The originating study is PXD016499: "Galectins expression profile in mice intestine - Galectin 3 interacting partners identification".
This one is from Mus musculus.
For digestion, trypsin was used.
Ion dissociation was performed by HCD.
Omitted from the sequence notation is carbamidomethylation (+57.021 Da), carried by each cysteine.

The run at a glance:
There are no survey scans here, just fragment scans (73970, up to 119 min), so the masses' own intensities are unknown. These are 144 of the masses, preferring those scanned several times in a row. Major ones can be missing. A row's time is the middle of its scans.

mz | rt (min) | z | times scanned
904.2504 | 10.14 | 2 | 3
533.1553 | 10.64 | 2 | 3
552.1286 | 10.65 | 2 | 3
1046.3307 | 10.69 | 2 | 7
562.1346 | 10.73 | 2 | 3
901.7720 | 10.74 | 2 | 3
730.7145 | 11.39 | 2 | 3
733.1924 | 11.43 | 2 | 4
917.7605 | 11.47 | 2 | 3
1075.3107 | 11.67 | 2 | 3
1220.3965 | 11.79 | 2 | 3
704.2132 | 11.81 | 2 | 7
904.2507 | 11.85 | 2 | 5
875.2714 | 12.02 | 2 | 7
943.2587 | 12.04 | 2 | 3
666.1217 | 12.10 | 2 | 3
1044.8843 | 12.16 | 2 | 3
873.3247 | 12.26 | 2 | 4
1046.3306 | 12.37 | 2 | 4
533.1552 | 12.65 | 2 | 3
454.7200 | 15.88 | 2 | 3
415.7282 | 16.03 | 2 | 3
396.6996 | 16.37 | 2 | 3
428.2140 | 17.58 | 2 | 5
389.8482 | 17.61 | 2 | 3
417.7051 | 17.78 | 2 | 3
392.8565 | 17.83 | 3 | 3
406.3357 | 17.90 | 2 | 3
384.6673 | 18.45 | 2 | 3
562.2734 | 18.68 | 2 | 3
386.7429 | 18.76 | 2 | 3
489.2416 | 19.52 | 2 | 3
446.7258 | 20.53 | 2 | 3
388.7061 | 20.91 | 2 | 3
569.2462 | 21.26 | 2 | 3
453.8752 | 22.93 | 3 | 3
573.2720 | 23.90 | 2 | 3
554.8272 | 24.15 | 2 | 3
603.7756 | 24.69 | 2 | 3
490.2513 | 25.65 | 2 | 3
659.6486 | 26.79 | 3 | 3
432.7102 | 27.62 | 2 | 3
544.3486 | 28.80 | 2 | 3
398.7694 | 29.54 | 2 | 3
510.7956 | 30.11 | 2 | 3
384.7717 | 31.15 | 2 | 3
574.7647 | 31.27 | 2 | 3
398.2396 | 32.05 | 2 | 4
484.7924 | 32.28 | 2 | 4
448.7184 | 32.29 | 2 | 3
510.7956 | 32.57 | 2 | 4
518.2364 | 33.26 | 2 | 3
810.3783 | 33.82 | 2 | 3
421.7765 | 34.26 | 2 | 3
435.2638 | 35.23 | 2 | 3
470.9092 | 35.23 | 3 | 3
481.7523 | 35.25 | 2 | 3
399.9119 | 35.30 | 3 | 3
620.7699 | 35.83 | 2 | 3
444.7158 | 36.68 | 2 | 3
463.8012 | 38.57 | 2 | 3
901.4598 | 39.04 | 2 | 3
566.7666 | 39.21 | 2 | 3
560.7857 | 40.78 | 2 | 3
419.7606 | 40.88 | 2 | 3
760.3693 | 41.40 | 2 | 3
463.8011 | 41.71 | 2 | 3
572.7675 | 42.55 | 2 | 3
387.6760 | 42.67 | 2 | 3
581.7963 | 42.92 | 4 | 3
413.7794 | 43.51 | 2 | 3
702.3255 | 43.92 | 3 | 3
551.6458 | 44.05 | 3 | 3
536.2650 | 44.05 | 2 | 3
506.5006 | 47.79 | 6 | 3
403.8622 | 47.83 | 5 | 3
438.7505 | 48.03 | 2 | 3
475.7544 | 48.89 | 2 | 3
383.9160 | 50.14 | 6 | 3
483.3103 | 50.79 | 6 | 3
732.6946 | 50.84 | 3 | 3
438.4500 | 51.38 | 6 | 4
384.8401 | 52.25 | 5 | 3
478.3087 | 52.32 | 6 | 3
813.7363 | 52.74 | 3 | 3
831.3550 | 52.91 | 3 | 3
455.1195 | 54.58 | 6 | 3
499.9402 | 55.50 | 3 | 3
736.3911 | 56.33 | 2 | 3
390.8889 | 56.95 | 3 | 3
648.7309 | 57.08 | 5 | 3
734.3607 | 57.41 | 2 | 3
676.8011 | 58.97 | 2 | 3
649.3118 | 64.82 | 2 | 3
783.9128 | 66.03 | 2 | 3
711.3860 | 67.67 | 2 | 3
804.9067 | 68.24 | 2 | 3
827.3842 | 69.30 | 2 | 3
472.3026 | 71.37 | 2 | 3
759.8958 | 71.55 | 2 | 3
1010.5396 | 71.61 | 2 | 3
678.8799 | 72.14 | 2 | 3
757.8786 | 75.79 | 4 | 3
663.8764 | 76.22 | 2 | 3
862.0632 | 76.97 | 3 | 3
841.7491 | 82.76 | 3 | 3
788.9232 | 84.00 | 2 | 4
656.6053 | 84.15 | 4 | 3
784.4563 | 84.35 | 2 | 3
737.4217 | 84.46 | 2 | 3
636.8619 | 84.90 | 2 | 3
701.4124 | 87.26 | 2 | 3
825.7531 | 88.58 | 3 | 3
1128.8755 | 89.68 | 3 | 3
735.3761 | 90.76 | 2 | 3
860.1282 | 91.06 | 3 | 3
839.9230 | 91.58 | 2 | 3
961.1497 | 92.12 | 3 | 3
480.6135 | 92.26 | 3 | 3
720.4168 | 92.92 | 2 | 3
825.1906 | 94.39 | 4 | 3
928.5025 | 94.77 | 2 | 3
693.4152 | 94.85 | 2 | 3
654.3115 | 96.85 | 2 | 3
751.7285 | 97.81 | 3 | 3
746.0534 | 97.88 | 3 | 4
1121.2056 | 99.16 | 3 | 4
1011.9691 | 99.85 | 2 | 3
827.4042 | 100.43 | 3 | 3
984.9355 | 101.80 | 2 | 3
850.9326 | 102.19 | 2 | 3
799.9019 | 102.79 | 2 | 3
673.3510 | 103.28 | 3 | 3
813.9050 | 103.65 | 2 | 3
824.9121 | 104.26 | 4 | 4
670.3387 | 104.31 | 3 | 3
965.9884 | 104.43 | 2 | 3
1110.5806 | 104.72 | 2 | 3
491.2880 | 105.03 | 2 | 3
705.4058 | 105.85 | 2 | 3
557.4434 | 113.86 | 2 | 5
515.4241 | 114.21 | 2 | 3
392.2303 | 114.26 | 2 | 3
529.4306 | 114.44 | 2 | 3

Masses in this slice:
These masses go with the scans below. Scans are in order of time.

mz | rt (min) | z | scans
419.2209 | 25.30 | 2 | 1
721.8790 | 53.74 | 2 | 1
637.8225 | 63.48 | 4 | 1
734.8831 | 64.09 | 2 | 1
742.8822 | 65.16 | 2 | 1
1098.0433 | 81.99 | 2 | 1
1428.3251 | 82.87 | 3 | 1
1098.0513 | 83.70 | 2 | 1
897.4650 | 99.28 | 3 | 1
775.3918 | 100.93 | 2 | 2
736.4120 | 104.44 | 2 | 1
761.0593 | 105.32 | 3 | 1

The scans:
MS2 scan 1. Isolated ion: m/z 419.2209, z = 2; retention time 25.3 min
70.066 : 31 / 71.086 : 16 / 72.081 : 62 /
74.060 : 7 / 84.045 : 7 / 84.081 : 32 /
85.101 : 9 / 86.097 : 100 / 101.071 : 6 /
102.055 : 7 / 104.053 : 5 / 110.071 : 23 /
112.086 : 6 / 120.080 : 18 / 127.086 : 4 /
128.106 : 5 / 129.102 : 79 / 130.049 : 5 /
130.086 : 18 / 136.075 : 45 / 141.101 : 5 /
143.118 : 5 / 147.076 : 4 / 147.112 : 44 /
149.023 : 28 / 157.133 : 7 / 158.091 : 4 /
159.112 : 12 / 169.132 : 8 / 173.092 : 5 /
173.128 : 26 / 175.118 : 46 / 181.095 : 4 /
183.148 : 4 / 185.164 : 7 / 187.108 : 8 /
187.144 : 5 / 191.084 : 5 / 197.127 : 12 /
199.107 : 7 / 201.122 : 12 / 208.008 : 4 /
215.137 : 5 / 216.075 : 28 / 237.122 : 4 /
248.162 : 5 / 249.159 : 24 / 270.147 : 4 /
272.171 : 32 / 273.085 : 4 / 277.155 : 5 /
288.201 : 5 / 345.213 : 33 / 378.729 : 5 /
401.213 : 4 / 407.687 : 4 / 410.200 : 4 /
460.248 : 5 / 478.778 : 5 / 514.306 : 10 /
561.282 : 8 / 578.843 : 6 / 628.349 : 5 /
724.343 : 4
First choice: IYTDPTK
Probability: 99%
Annotated peaks:
| m/z | ion |
|---|---|
| 70.066 | imm. P |
| 74.060 | imm. T |
| 84.081 | imm. K-17 |
| 86.097 | imm. L/I |
| 129.102 | y1-18 |
| 130.086 | y1-17 |
| 136.075 | imm. Y |
| 147.112 | y1 |
| 248.162 | y2 |
| 249.159 | a2 |
| 277.155 | b2 |
| 345.213 | y3 |
| 460.248 | y4 |
| 561.282 | y5 |
| 724.343 | y6 |

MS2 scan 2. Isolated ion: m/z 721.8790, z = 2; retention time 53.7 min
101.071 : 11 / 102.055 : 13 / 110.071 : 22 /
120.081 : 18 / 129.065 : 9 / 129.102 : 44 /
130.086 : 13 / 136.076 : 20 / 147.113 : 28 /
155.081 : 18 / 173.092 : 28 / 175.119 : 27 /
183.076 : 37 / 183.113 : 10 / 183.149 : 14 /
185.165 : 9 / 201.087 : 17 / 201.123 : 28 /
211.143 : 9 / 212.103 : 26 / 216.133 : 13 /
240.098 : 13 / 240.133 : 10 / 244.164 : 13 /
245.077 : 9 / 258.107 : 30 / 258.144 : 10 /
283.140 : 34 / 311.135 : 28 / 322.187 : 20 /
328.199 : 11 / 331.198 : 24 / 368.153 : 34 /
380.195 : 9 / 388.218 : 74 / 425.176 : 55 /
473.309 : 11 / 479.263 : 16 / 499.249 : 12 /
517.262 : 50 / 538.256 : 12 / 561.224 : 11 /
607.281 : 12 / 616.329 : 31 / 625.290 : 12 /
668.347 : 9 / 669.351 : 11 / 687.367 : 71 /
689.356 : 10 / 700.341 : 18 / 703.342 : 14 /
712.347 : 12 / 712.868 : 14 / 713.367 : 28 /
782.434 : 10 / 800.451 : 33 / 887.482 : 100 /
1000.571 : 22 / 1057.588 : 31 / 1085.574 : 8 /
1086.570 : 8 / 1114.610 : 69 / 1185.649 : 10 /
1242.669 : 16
First choice: EAGAGGLSIAVEGPSK
Probability: 99%
Annotated peaks:
| m/z | ion |
|---|---|
| 101.071 | AG-28 internal |
| 102.055 | a1 |
| 129.065 | AG internal |
| 129.102 | y1-18 |
| 130.086 | y1-17 |
| 147.113 | y1 |
| 155.081 | GP internal |
| 173.092 | a2 |
| 183.076 | b2-18 |
| 183.113 | LS-18 internal |
| 201.087 | b2 |
| 201.123 | LS internal |
| 216.133 | y2-18 |
| 240.098 | b3-18 |
| 240.133 | GLS-18 internal |
| 258.107 | b3 |
| 258.144 | GLS internal |
| 311.135 | b4-18 |
| 331.198 | y3 |
| 368.153 | b5-18 |
| 388.218 | y4 |
| 425.176 | b6-18 |
| 499.249 | y5-18 |
| 517.262 | y5 |
| 616.329 | y6 |
| 625.290 | b8-18 |
| 669.351 | y7-18 |
| 687.367 | y7 |
| 712.868 | precursor-18^2 |
| 713.367 | precursor-17^2 |
| 782.434 | y8-18 |
| 800.451 | y8 |
| 887.482 | y9 |
| 1000.571 | y10 |
| 1057.588 | y11 |
| 1114.610 | y12 |
| 1185.649 | y13 |
| 1242.669 | y14 |

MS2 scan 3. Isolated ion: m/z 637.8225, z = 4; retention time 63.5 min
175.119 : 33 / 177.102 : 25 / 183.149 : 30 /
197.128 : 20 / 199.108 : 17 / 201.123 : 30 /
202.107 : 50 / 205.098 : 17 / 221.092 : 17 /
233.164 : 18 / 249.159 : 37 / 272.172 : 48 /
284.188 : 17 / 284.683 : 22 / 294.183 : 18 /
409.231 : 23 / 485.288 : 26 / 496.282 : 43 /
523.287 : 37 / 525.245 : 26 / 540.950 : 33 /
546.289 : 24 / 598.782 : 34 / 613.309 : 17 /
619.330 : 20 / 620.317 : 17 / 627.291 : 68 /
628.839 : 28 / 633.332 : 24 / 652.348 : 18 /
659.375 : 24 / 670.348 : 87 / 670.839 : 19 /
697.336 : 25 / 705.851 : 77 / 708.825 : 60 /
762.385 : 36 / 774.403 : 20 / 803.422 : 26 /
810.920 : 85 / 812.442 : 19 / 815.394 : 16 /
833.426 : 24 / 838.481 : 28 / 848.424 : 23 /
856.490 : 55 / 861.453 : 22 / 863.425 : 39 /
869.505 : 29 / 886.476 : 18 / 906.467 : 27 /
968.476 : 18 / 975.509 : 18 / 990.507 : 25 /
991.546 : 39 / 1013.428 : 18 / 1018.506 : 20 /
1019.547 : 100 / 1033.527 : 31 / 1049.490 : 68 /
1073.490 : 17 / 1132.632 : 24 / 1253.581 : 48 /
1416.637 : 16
First choice: ISTRLPSTYIYGFGETEHTTFK
Probability: 99%
Annotated peaks:
| m/z | ion |
|---|---|
| 201.123 | b2 |
| 294.183 | y2 |
| 496.282 | y4 |
| 525.245 | y9^2 |
| 598.782 | y10^2 |
| 627.291 | y11^2 |
| 633.332 | y5 |
| 708.825 | y12^2 |
| 762.385 | y6 |
| 838.481 | b8-18 |
| 856.490 | b8 |
| 863.425 | y7 |
| 1018.506 | b18-17^2 |
| 1019.547 | b9 |
| 1049.490 | y9 |
| 1132.632 | b10 |
| 1253.581 | y11 |
| 1416.637 | y12 |

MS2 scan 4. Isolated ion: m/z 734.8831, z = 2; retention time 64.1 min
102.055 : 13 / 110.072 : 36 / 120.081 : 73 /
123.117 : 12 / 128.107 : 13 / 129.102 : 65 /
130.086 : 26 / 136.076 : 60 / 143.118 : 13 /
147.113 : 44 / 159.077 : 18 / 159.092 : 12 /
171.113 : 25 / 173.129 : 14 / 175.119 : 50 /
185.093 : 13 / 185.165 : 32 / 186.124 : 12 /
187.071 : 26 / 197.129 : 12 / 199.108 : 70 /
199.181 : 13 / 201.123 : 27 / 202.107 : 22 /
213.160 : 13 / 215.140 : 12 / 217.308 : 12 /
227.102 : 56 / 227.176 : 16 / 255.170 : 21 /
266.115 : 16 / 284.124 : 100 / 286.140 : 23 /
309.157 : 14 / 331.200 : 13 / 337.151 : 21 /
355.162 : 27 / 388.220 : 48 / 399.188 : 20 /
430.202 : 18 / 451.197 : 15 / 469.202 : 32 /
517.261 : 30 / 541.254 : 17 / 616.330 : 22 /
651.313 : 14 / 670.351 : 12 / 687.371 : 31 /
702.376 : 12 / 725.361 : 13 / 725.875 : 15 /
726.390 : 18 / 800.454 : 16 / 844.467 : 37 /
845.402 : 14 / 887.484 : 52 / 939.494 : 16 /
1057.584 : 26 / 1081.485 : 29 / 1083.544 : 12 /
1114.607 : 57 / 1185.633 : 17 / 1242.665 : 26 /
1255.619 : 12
Against scan 2, the neutral mass is about 26.01 Da heavier. Recurring here: that scan's y6, y7, y8, y9, y11, y12, y13 and y14. Moved by the same mass: scan 2's b2 to 227.102, b3 to 284.124.
First choice: [Delta:H(2)C(2)]-EAGAGGLSIAVEGPSK
Probability: 85%
Annotated peaks:
| m/z | ion |
|---|---|
| 102.055 | imm. E |
| 129.102 | y1-18 |
| 130.086 | y1-17 |
| 143.118 | GL-28 internal |
| 147.113 | y1 |
| 159.077 | EG-28 internal |
| 171.113 | GL internal |
| 173.129 | LS-28 internal |
| 185.093 | PS internal |
| 187.071 | EG internal |
| 199.108 | a2 |
| 201.123 | LS internal |
| 227.102 | b2 |
| 266.115 | b3-18 |
| 284.124 | b3 |
| 286.140 | VEG internal |
| 331.200 | y3 |
| 337.151 | b4-18 |
| 355.162 | b4 |
| 388.220 | y4 |
| 451.197 | b6-18 |
| 469.202 | b6 |
| 517.261 | y5 |
| 616.330 | y6 |
| 651.313 | b8-18 |
| 670.351 | y7-17 |
| 687.371 | y7 |
| 725.875 | precursor-18^2 |
| 800.454 | y8 |
| 887.484 | y9 |
| 1057.584 | y11 |
| 1114.607 | y12 |
| 1185.633 | y13 |
| 1242.665 | y14 |

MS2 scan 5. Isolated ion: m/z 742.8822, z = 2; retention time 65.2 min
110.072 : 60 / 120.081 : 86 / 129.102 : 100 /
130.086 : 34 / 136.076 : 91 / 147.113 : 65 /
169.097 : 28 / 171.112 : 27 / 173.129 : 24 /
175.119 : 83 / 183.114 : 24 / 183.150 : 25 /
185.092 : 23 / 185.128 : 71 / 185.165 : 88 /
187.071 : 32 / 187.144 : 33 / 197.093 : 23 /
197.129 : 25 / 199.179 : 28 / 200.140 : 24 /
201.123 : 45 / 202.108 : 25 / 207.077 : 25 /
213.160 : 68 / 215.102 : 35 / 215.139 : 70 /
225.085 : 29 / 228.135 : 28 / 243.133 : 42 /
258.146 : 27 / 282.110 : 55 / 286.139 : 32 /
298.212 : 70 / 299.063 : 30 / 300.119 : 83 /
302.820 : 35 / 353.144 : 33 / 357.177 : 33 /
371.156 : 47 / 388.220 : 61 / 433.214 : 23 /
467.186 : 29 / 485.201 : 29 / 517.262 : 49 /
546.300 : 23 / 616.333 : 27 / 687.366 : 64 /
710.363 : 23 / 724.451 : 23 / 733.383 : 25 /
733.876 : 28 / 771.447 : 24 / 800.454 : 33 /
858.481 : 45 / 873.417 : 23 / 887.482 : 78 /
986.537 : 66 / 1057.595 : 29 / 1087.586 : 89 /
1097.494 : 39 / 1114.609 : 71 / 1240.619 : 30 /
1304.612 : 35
Relative to scan 2, this peptide measures about 42.01 Da heavier. The peaks in common include scan 2's y4, y5, y6, y7, y8, y9, y11 and y12. Shifted by that mass: scan 2's b3 to 300.119.
First choice: [Acetyl]-EAGAGGLSIAVEGPSK
Probability: 80%
Annotated peaks:
| m/z | ion |
|---|---|
| 129.102 | y1-18 |
| 130.086 | y1-17 |
| 147.113 | y1 |
| 215.102 | a2 |
| 225.085 | b2-18 |
| 228.135 | GGL internal |
| 258.146 | GLS internal |
| 282.110 | b3-18 |
| 286.139 | VEG internal |
| 300.119 | b3 |
| 353.144 | b4-18 |
| 357.177 | AVEG internal |
| 371.156 | b4 |
| 388.220 | y4 |
| 467.186 | b6-18 |
| 485.201 | b6 |
| 517.262 | y5 |
| 616.333 | y6 |
| 687.366 | y7 |
| 733.876 | precursor-18^2 |
| 800.454 | y8 |
| 887.482 | y9 |
| 1057.595 | y11 |
| 1114.609 | y12 |

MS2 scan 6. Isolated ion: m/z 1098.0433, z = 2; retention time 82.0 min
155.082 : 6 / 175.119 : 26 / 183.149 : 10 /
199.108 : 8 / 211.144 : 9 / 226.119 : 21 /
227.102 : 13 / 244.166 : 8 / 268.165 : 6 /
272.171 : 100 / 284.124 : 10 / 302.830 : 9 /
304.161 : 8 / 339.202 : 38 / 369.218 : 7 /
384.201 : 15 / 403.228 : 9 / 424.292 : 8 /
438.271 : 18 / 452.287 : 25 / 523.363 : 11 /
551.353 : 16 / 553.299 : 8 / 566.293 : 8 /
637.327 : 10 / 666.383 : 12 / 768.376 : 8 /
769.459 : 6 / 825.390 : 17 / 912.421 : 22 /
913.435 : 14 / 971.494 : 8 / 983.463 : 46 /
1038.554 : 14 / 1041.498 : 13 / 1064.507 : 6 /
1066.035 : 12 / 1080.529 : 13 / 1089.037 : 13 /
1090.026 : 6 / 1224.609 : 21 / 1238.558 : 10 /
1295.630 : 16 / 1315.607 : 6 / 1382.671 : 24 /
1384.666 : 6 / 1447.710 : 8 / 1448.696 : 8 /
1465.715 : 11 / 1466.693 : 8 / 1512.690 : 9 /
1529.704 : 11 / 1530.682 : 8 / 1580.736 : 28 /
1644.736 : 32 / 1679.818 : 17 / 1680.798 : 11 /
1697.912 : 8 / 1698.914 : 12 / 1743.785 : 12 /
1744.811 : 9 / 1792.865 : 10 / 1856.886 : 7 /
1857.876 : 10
First choice: LPQLVDM[Oxidation]SAQIASGMAYVER
Probability: 99%
Annotated peaks:
| m/z | ion |
|---|---|
| 175.119 | y1 |
| 183.149 | a2 |
| 211.144 | b2 |
| 226.119 | PQ internal |
| 304.161 | y2 |
| 339.202 | b3 |
| 403.228 | y3 |
| 424.292 | a4 |
| 438.271 | PQLV internal |
| 452.287 | b4 |
| 523.363 | a5 |
| 551.353 | b5 |
| 553.299 | PQLVD internal |
| 566.293 | y4 |
| 637.327 | y5 |
| 666.383 | b6 |
| 768.376 | y6 |
| 825.390 | y7 |
| 912.421 | y8 |
| 971.494 | b9 |
| 983.463 | y9 |
| 1041.498 | y19^2 |
| 1089.037 | precursor-18^2 |
| 1224.609 | y11 |
| 1295.630 | y12 |
| 1382.671 | y13 |
| 1465.715 | y14-64 |
| 1512.690 | y14-17 |
| 1529.704 | y14 |
| 1580.736 | y15-64 |
| 1644.736 | y15 |
| 1743.785 | y16 |
| 1792.865 | b17 |
| 1856.886 | y17 |
| 1857.876 | y17 M+1 |

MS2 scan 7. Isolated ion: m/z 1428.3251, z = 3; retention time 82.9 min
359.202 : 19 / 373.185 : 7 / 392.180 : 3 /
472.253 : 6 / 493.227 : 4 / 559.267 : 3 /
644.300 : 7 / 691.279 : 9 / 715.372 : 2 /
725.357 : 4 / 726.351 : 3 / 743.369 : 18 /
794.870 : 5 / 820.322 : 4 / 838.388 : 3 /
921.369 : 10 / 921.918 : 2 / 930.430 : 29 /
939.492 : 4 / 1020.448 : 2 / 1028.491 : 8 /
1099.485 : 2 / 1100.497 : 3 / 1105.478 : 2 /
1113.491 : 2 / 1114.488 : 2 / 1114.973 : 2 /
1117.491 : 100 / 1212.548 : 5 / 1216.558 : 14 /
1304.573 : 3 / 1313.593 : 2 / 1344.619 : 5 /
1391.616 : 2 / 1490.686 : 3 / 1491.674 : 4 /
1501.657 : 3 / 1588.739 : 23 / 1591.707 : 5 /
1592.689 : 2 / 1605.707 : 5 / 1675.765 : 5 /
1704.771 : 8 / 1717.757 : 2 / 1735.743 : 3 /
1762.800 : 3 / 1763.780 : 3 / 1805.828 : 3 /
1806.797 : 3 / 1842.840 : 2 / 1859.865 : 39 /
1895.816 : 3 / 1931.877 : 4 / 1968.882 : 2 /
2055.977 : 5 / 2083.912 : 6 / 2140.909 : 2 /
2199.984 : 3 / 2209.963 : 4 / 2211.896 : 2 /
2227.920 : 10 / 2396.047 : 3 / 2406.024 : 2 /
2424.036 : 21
First choice: VEYTPYEEGVHSVDVTYDGSPVPSSPFQVPVTEGCDPSR
Probability: 99%
Annotated peaks:
| m/z | ion |
|---|---|
| 359.202 | y3 |
| 373.185 | PFQ internal |
| 392.180 | b3 |
| 472.253 | PFQV internal |
| 493.227 | b4 |
| 644.300 | PSSPFQ internal |
| 691.279 | y6 |
| 794.870 | y14^2 |
| 820.322 | y7 |
| 838.388 | y15^2 |
| 921.369 | y8 |
| 921.918 | y17-17^2 |
| 930.430 | y17^2 |
| 1020.448 | y9 |
| 1028.491 | y19^2 |
| 1099.485 | y10-18 |
| 1100.497 | y10-18 M+1 |
| 1105.478 | b20-18^2 |
| 1114.488 | b20^2 |
| 1117.491 | y10 |
| 1212.548 | b22^2 |
| 1216.558 | y11 |
| 1304.573 | b11 |
| 1344.619 | y12 |
| 1391.616 | b12 |
| 1490.686 | b13 |
| 1491.674 | y13 |
| 1588.739 | y14 |
| 1605.707 | b14 |
| 1675.765 | y15 |
| 1704.771 | b15 |
| 1762.800 | y16 |
| 1805.828 | b16 |
| 1842.840 | y17-17 |
| 1859.865 | y17 |
| 1968.882 | b17 |
| 2055.977 | y19 |
| 2083.912 | b18 |
| 2140.909 | b19 |
| 2209.963 | b20-18 |

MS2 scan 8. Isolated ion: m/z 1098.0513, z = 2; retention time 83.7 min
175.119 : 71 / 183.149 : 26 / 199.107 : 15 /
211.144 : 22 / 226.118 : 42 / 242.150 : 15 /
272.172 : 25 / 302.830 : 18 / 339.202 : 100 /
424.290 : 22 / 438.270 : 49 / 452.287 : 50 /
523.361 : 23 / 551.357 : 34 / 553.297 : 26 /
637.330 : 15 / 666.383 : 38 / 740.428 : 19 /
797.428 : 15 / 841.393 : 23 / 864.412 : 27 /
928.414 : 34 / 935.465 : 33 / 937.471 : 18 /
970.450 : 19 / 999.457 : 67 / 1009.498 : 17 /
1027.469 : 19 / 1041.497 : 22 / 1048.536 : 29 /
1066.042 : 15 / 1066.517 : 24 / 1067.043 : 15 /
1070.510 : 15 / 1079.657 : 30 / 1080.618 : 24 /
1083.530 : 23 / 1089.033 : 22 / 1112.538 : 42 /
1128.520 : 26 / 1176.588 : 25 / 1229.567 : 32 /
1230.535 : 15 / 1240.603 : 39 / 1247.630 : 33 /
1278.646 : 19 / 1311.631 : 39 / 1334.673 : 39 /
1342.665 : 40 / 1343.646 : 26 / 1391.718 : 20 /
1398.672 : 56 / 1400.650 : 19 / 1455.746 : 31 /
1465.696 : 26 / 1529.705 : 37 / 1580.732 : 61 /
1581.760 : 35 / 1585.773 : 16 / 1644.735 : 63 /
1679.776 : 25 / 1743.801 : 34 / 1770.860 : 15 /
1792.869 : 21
Same precursor as scan 6, but 2 min later. A modification may sit on another residue here, which would move the fragments between the two sites. The peaks in common include scan 6's b6, b17, y1, y5, y14, y15, y16 and y19^2.
First choice: LPQLVDMSAQIASGM[Oxidation]AYVER
Probability: 90%
Annotated peaks:
| m/z | ion |
|---|---|
| 175.119 | y1 |
| 183.149 | a2 |
| 211.144 | b2 |
| 226.118 | PQ internal |
| 242.150 | QL internal |
| 339.202 | b3 |
| 424.290 | a4 |
| 438.270 | PQLV internal |
| 452.287 | b4 |
| 523.361 | a5 |
| 551.357 | b5 |
| 553.297 | PQLVD internal |
| 637.330 | y5 |
| 666.383 | b6 |
| 797.428 | b7 |
| 841.393 | y7 |
| 928.414 | y8 |
| 937.471 | b9-18 |
| 999.457 | y9 |
| 1009.498 | y19-64^2 |
| 1041.497 | y19^2 |
| 1048.536 | y10-64 |
| 1066.042 | precursor-64^2 |
| 1066.517 | b10-17 |
| 1089.033 | precursor-18^2 |
| 1112.538 | y10 |
| 1240.603 | y11 |
| 1247.630 | y12-64 |
| 1311.631 | y12 |
| 1334.673 | y13-64 |
| 1398.672 | y13 |
| 1529.705 | y14 |
| 1580.732 | y15-64 |
| 1644.735 | y15 |
| 1743.801 | y16 |
| 1792.869 | b17 |

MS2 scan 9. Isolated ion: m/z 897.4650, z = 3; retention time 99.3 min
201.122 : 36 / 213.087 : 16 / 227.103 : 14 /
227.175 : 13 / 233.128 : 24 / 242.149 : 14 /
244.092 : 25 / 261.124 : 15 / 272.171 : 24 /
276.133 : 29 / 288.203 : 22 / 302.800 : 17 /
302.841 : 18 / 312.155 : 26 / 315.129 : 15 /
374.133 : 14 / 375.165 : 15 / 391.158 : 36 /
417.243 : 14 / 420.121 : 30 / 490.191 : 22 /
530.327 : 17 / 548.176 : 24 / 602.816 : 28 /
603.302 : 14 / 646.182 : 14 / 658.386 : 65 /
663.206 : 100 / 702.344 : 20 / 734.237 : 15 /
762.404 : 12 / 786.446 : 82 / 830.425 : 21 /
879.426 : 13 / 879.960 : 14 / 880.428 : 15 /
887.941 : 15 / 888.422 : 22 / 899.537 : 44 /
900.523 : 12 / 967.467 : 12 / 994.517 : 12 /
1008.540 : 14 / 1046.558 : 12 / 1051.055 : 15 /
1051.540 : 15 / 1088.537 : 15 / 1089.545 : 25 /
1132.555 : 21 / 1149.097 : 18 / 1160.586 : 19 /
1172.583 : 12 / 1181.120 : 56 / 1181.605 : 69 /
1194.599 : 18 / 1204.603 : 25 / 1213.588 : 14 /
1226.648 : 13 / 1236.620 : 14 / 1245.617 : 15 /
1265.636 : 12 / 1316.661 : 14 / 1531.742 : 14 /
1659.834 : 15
First choice: VTEPYNDLVKEELNM[Oxidation]IQGALELR
Probability: 99%
Annotated peaks:
| m/z | ion |
|---|---|
| 201.122 | b2 |
| 242.149 | GAL internal |
| 288.203 | y2 |
| 312.155 | b3-18 |
| 375.165 | PYN internal |
| 417.243 | y3 |
| 490.191 | PYND internal |
| 530.327 | y4 |
| 658.386 | y6 |
| 702.344 | PYNDLV internal |
| 786.446 | y7 |
| 830.425 | y14^2 |
| 879.960 | y15^2 |
| 899.537 | y8 |
| 1046.558 | y9 |
| 1051.055 | y18^2 |
| 1149.097 | y20-64^2 |
| 1160.586 | y10 |
| 1172.583 | y20-17^2 |
| 1181.120 | y20^2 |
| 1236.620 | y21-18^2 |
| 1245.617 | y21^2 |
| 1531.742 | y13 |
| 1659.834 | y14 |

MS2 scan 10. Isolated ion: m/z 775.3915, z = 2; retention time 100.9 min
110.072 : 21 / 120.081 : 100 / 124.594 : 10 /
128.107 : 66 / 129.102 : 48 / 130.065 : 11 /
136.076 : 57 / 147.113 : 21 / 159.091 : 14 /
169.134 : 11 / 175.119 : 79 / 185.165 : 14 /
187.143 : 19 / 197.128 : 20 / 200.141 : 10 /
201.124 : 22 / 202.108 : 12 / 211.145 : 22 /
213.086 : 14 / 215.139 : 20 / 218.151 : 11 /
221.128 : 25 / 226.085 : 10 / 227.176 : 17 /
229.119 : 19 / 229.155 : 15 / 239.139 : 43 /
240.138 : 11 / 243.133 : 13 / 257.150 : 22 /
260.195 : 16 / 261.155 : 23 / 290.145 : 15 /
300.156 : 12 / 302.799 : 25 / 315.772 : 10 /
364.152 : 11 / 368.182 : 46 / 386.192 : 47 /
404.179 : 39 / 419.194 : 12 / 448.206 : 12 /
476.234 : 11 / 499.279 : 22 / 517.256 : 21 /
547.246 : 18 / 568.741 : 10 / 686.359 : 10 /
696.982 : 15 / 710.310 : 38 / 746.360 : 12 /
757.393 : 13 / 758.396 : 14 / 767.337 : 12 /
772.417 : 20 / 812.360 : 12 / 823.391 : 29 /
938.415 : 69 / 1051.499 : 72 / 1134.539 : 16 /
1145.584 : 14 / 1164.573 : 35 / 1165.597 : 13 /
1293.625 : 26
First choice: [Acetyl]-LTELLDLYQEDR
Probability: 85%
Annotated peaks:
| m/z | ion |
|---|---|
| 128.107 | a1 |
| 136.076 | imm. Y |
| 175.119 | y1 |
| 201.124 | LD-28 internal |
| 215.139 | EL-28 internal |
| 227.176 | LL internal |
| 229.119 | LD internal |
| 229.155 | a2 |
| 239.139 | b2-18 |
| 243.133 | EL internal |
| 257.150 | b2 |
| 290.145 | y2 |
| 368.182 | b3-18 |
| 386.192 | b3 |
| 419.194 | y3 |
| 499.279 | b4 |
| 517.256 | y8-18^2 |
| 547.246 | y4 |
| 710.310 | y5 |
| 823.391 | y6 |
| 938.415 | y7 |
| 1051.499 | y8 |
| 1164.573 | y9 |
| 1293.625 | y10 |

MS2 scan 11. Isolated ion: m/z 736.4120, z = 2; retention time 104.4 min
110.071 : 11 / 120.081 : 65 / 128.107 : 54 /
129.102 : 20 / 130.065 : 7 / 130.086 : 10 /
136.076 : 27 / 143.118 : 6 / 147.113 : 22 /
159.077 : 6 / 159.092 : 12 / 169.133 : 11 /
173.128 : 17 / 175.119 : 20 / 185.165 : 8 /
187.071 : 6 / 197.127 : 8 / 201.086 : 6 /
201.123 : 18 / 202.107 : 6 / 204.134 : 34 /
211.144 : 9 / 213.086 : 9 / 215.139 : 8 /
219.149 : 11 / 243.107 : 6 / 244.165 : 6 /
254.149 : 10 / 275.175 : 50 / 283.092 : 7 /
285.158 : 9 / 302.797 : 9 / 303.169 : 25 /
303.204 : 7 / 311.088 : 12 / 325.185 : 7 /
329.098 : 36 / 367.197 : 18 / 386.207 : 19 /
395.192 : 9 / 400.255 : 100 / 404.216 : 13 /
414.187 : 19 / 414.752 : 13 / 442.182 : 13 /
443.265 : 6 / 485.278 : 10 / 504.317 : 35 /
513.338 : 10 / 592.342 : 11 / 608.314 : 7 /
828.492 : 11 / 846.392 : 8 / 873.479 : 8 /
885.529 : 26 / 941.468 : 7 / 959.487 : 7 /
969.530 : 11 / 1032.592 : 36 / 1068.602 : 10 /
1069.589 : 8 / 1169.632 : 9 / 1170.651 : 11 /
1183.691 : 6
First choice: [Acetyl]-IFTVDNNLLPVGK
Probability: 80%
Annotated peaks:
| m/z | ion |
|---|---|
| 120.081 | imm. F |
| 128.107 | a1 |
| 129.102 | y1-18 |
| 130.086 | y1-17 |
| 147.113 | y1 |
| 169.133 | PV-28 internal |
| 173.128 | TV-28 internal |
| 197.127 | PV internal |
| 201.123 | TV internal |
| 204.134 | y2 |
| 211.144 | LP internal |
| 254.149 | PVG internal |
| 275.175 | a2 |
| 285.158 | b2-18 |
| 303.169 | b2 |
| 303.204 | y3 |
| 386.207 | b3-18 |
| 400.255 | y4 |
| 404.216 | b3 |
| 485.278 | y9^2 |
| 513.338 | y5 |
| 846.392 | b7 |
| 941.468 | b8-18 |
| 959.487 | b8 |
| 969.530 | y9 |
| 1068.602 | y10 |
| 1169.632 | b10 |

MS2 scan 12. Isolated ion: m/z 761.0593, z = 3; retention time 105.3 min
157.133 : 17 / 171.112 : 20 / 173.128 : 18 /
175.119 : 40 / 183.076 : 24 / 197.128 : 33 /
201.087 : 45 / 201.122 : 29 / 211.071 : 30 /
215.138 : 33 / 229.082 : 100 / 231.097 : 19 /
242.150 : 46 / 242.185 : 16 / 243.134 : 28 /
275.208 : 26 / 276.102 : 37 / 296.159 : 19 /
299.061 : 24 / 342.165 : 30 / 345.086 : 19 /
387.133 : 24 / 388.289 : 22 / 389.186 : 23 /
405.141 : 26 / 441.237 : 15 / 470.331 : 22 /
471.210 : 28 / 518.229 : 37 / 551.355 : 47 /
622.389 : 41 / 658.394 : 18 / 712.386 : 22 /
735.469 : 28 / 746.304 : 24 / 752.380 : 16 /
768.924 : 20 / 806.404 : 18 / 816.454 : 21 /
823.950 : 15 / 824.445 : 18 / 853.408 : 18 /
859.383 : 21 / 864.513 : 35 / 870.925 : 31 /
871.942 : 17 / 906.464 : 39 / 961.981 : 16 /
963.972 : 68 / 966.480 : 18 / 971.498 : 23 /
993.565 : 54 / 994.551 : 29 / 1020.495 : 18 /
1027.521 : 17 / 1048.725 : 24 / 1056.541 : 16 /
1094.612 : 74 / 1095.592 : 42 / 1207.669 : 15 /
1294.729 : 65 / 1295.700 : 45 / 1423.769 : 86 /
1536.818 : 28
First choice: GLAIWEAYREFESAIVEAAR
Probability: 90%
Annotated peaks:
| m/z | ion |
|---|---|
| 171.112 | b2 |
| 175.119 | y1 |
| 242.150 | b3 |
| 658.394 | y6 |
| 712.386 | y7-17 |
| 806.404 | y14^2 |
| 816.454 | y8 |
| 870.925 | y15^2 |
| 963.972 | y16^2 |
| 1020.495 | y17^2 |

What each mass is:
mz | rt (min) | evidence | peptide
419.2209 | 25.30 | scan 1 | IYTDPTK
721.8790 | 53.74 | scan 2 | EAGAGGLSIAVEGPSK
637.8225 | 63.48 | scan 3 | ISTRLPSTYIYGFGETEHTTFK
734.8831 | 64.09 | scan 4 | [Delta:H(2)C(2)]-EAGAGGLSIAVEGPSK
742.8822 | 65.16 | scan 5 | [Acetyl]-EAGAGGLSIAVEGPSK (uncertain)
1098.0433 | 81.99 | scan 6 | LPQLVDM[Oxidation]SAQIASGMAYVER
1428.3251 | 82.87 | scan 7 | VEYTPYEEGVHSVDVTYDGSPVPSSPFQVPVTEGCDPSR
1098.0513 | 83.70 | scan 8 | LPQLVDMSAQIASGM[Oxidation]AYVER
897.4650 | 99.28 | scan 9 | VTEPYNDLVKEELNM[Oxidation]IQGALELR
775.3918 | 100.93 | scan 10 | [Acetyl]-LTELLDLYQEDR
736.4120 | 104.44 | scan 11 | [Acetyl]-IFTVDNNLLPVGK (uncertain)
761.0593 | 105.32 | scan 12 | GLAIWEAYREFESAIVEAAR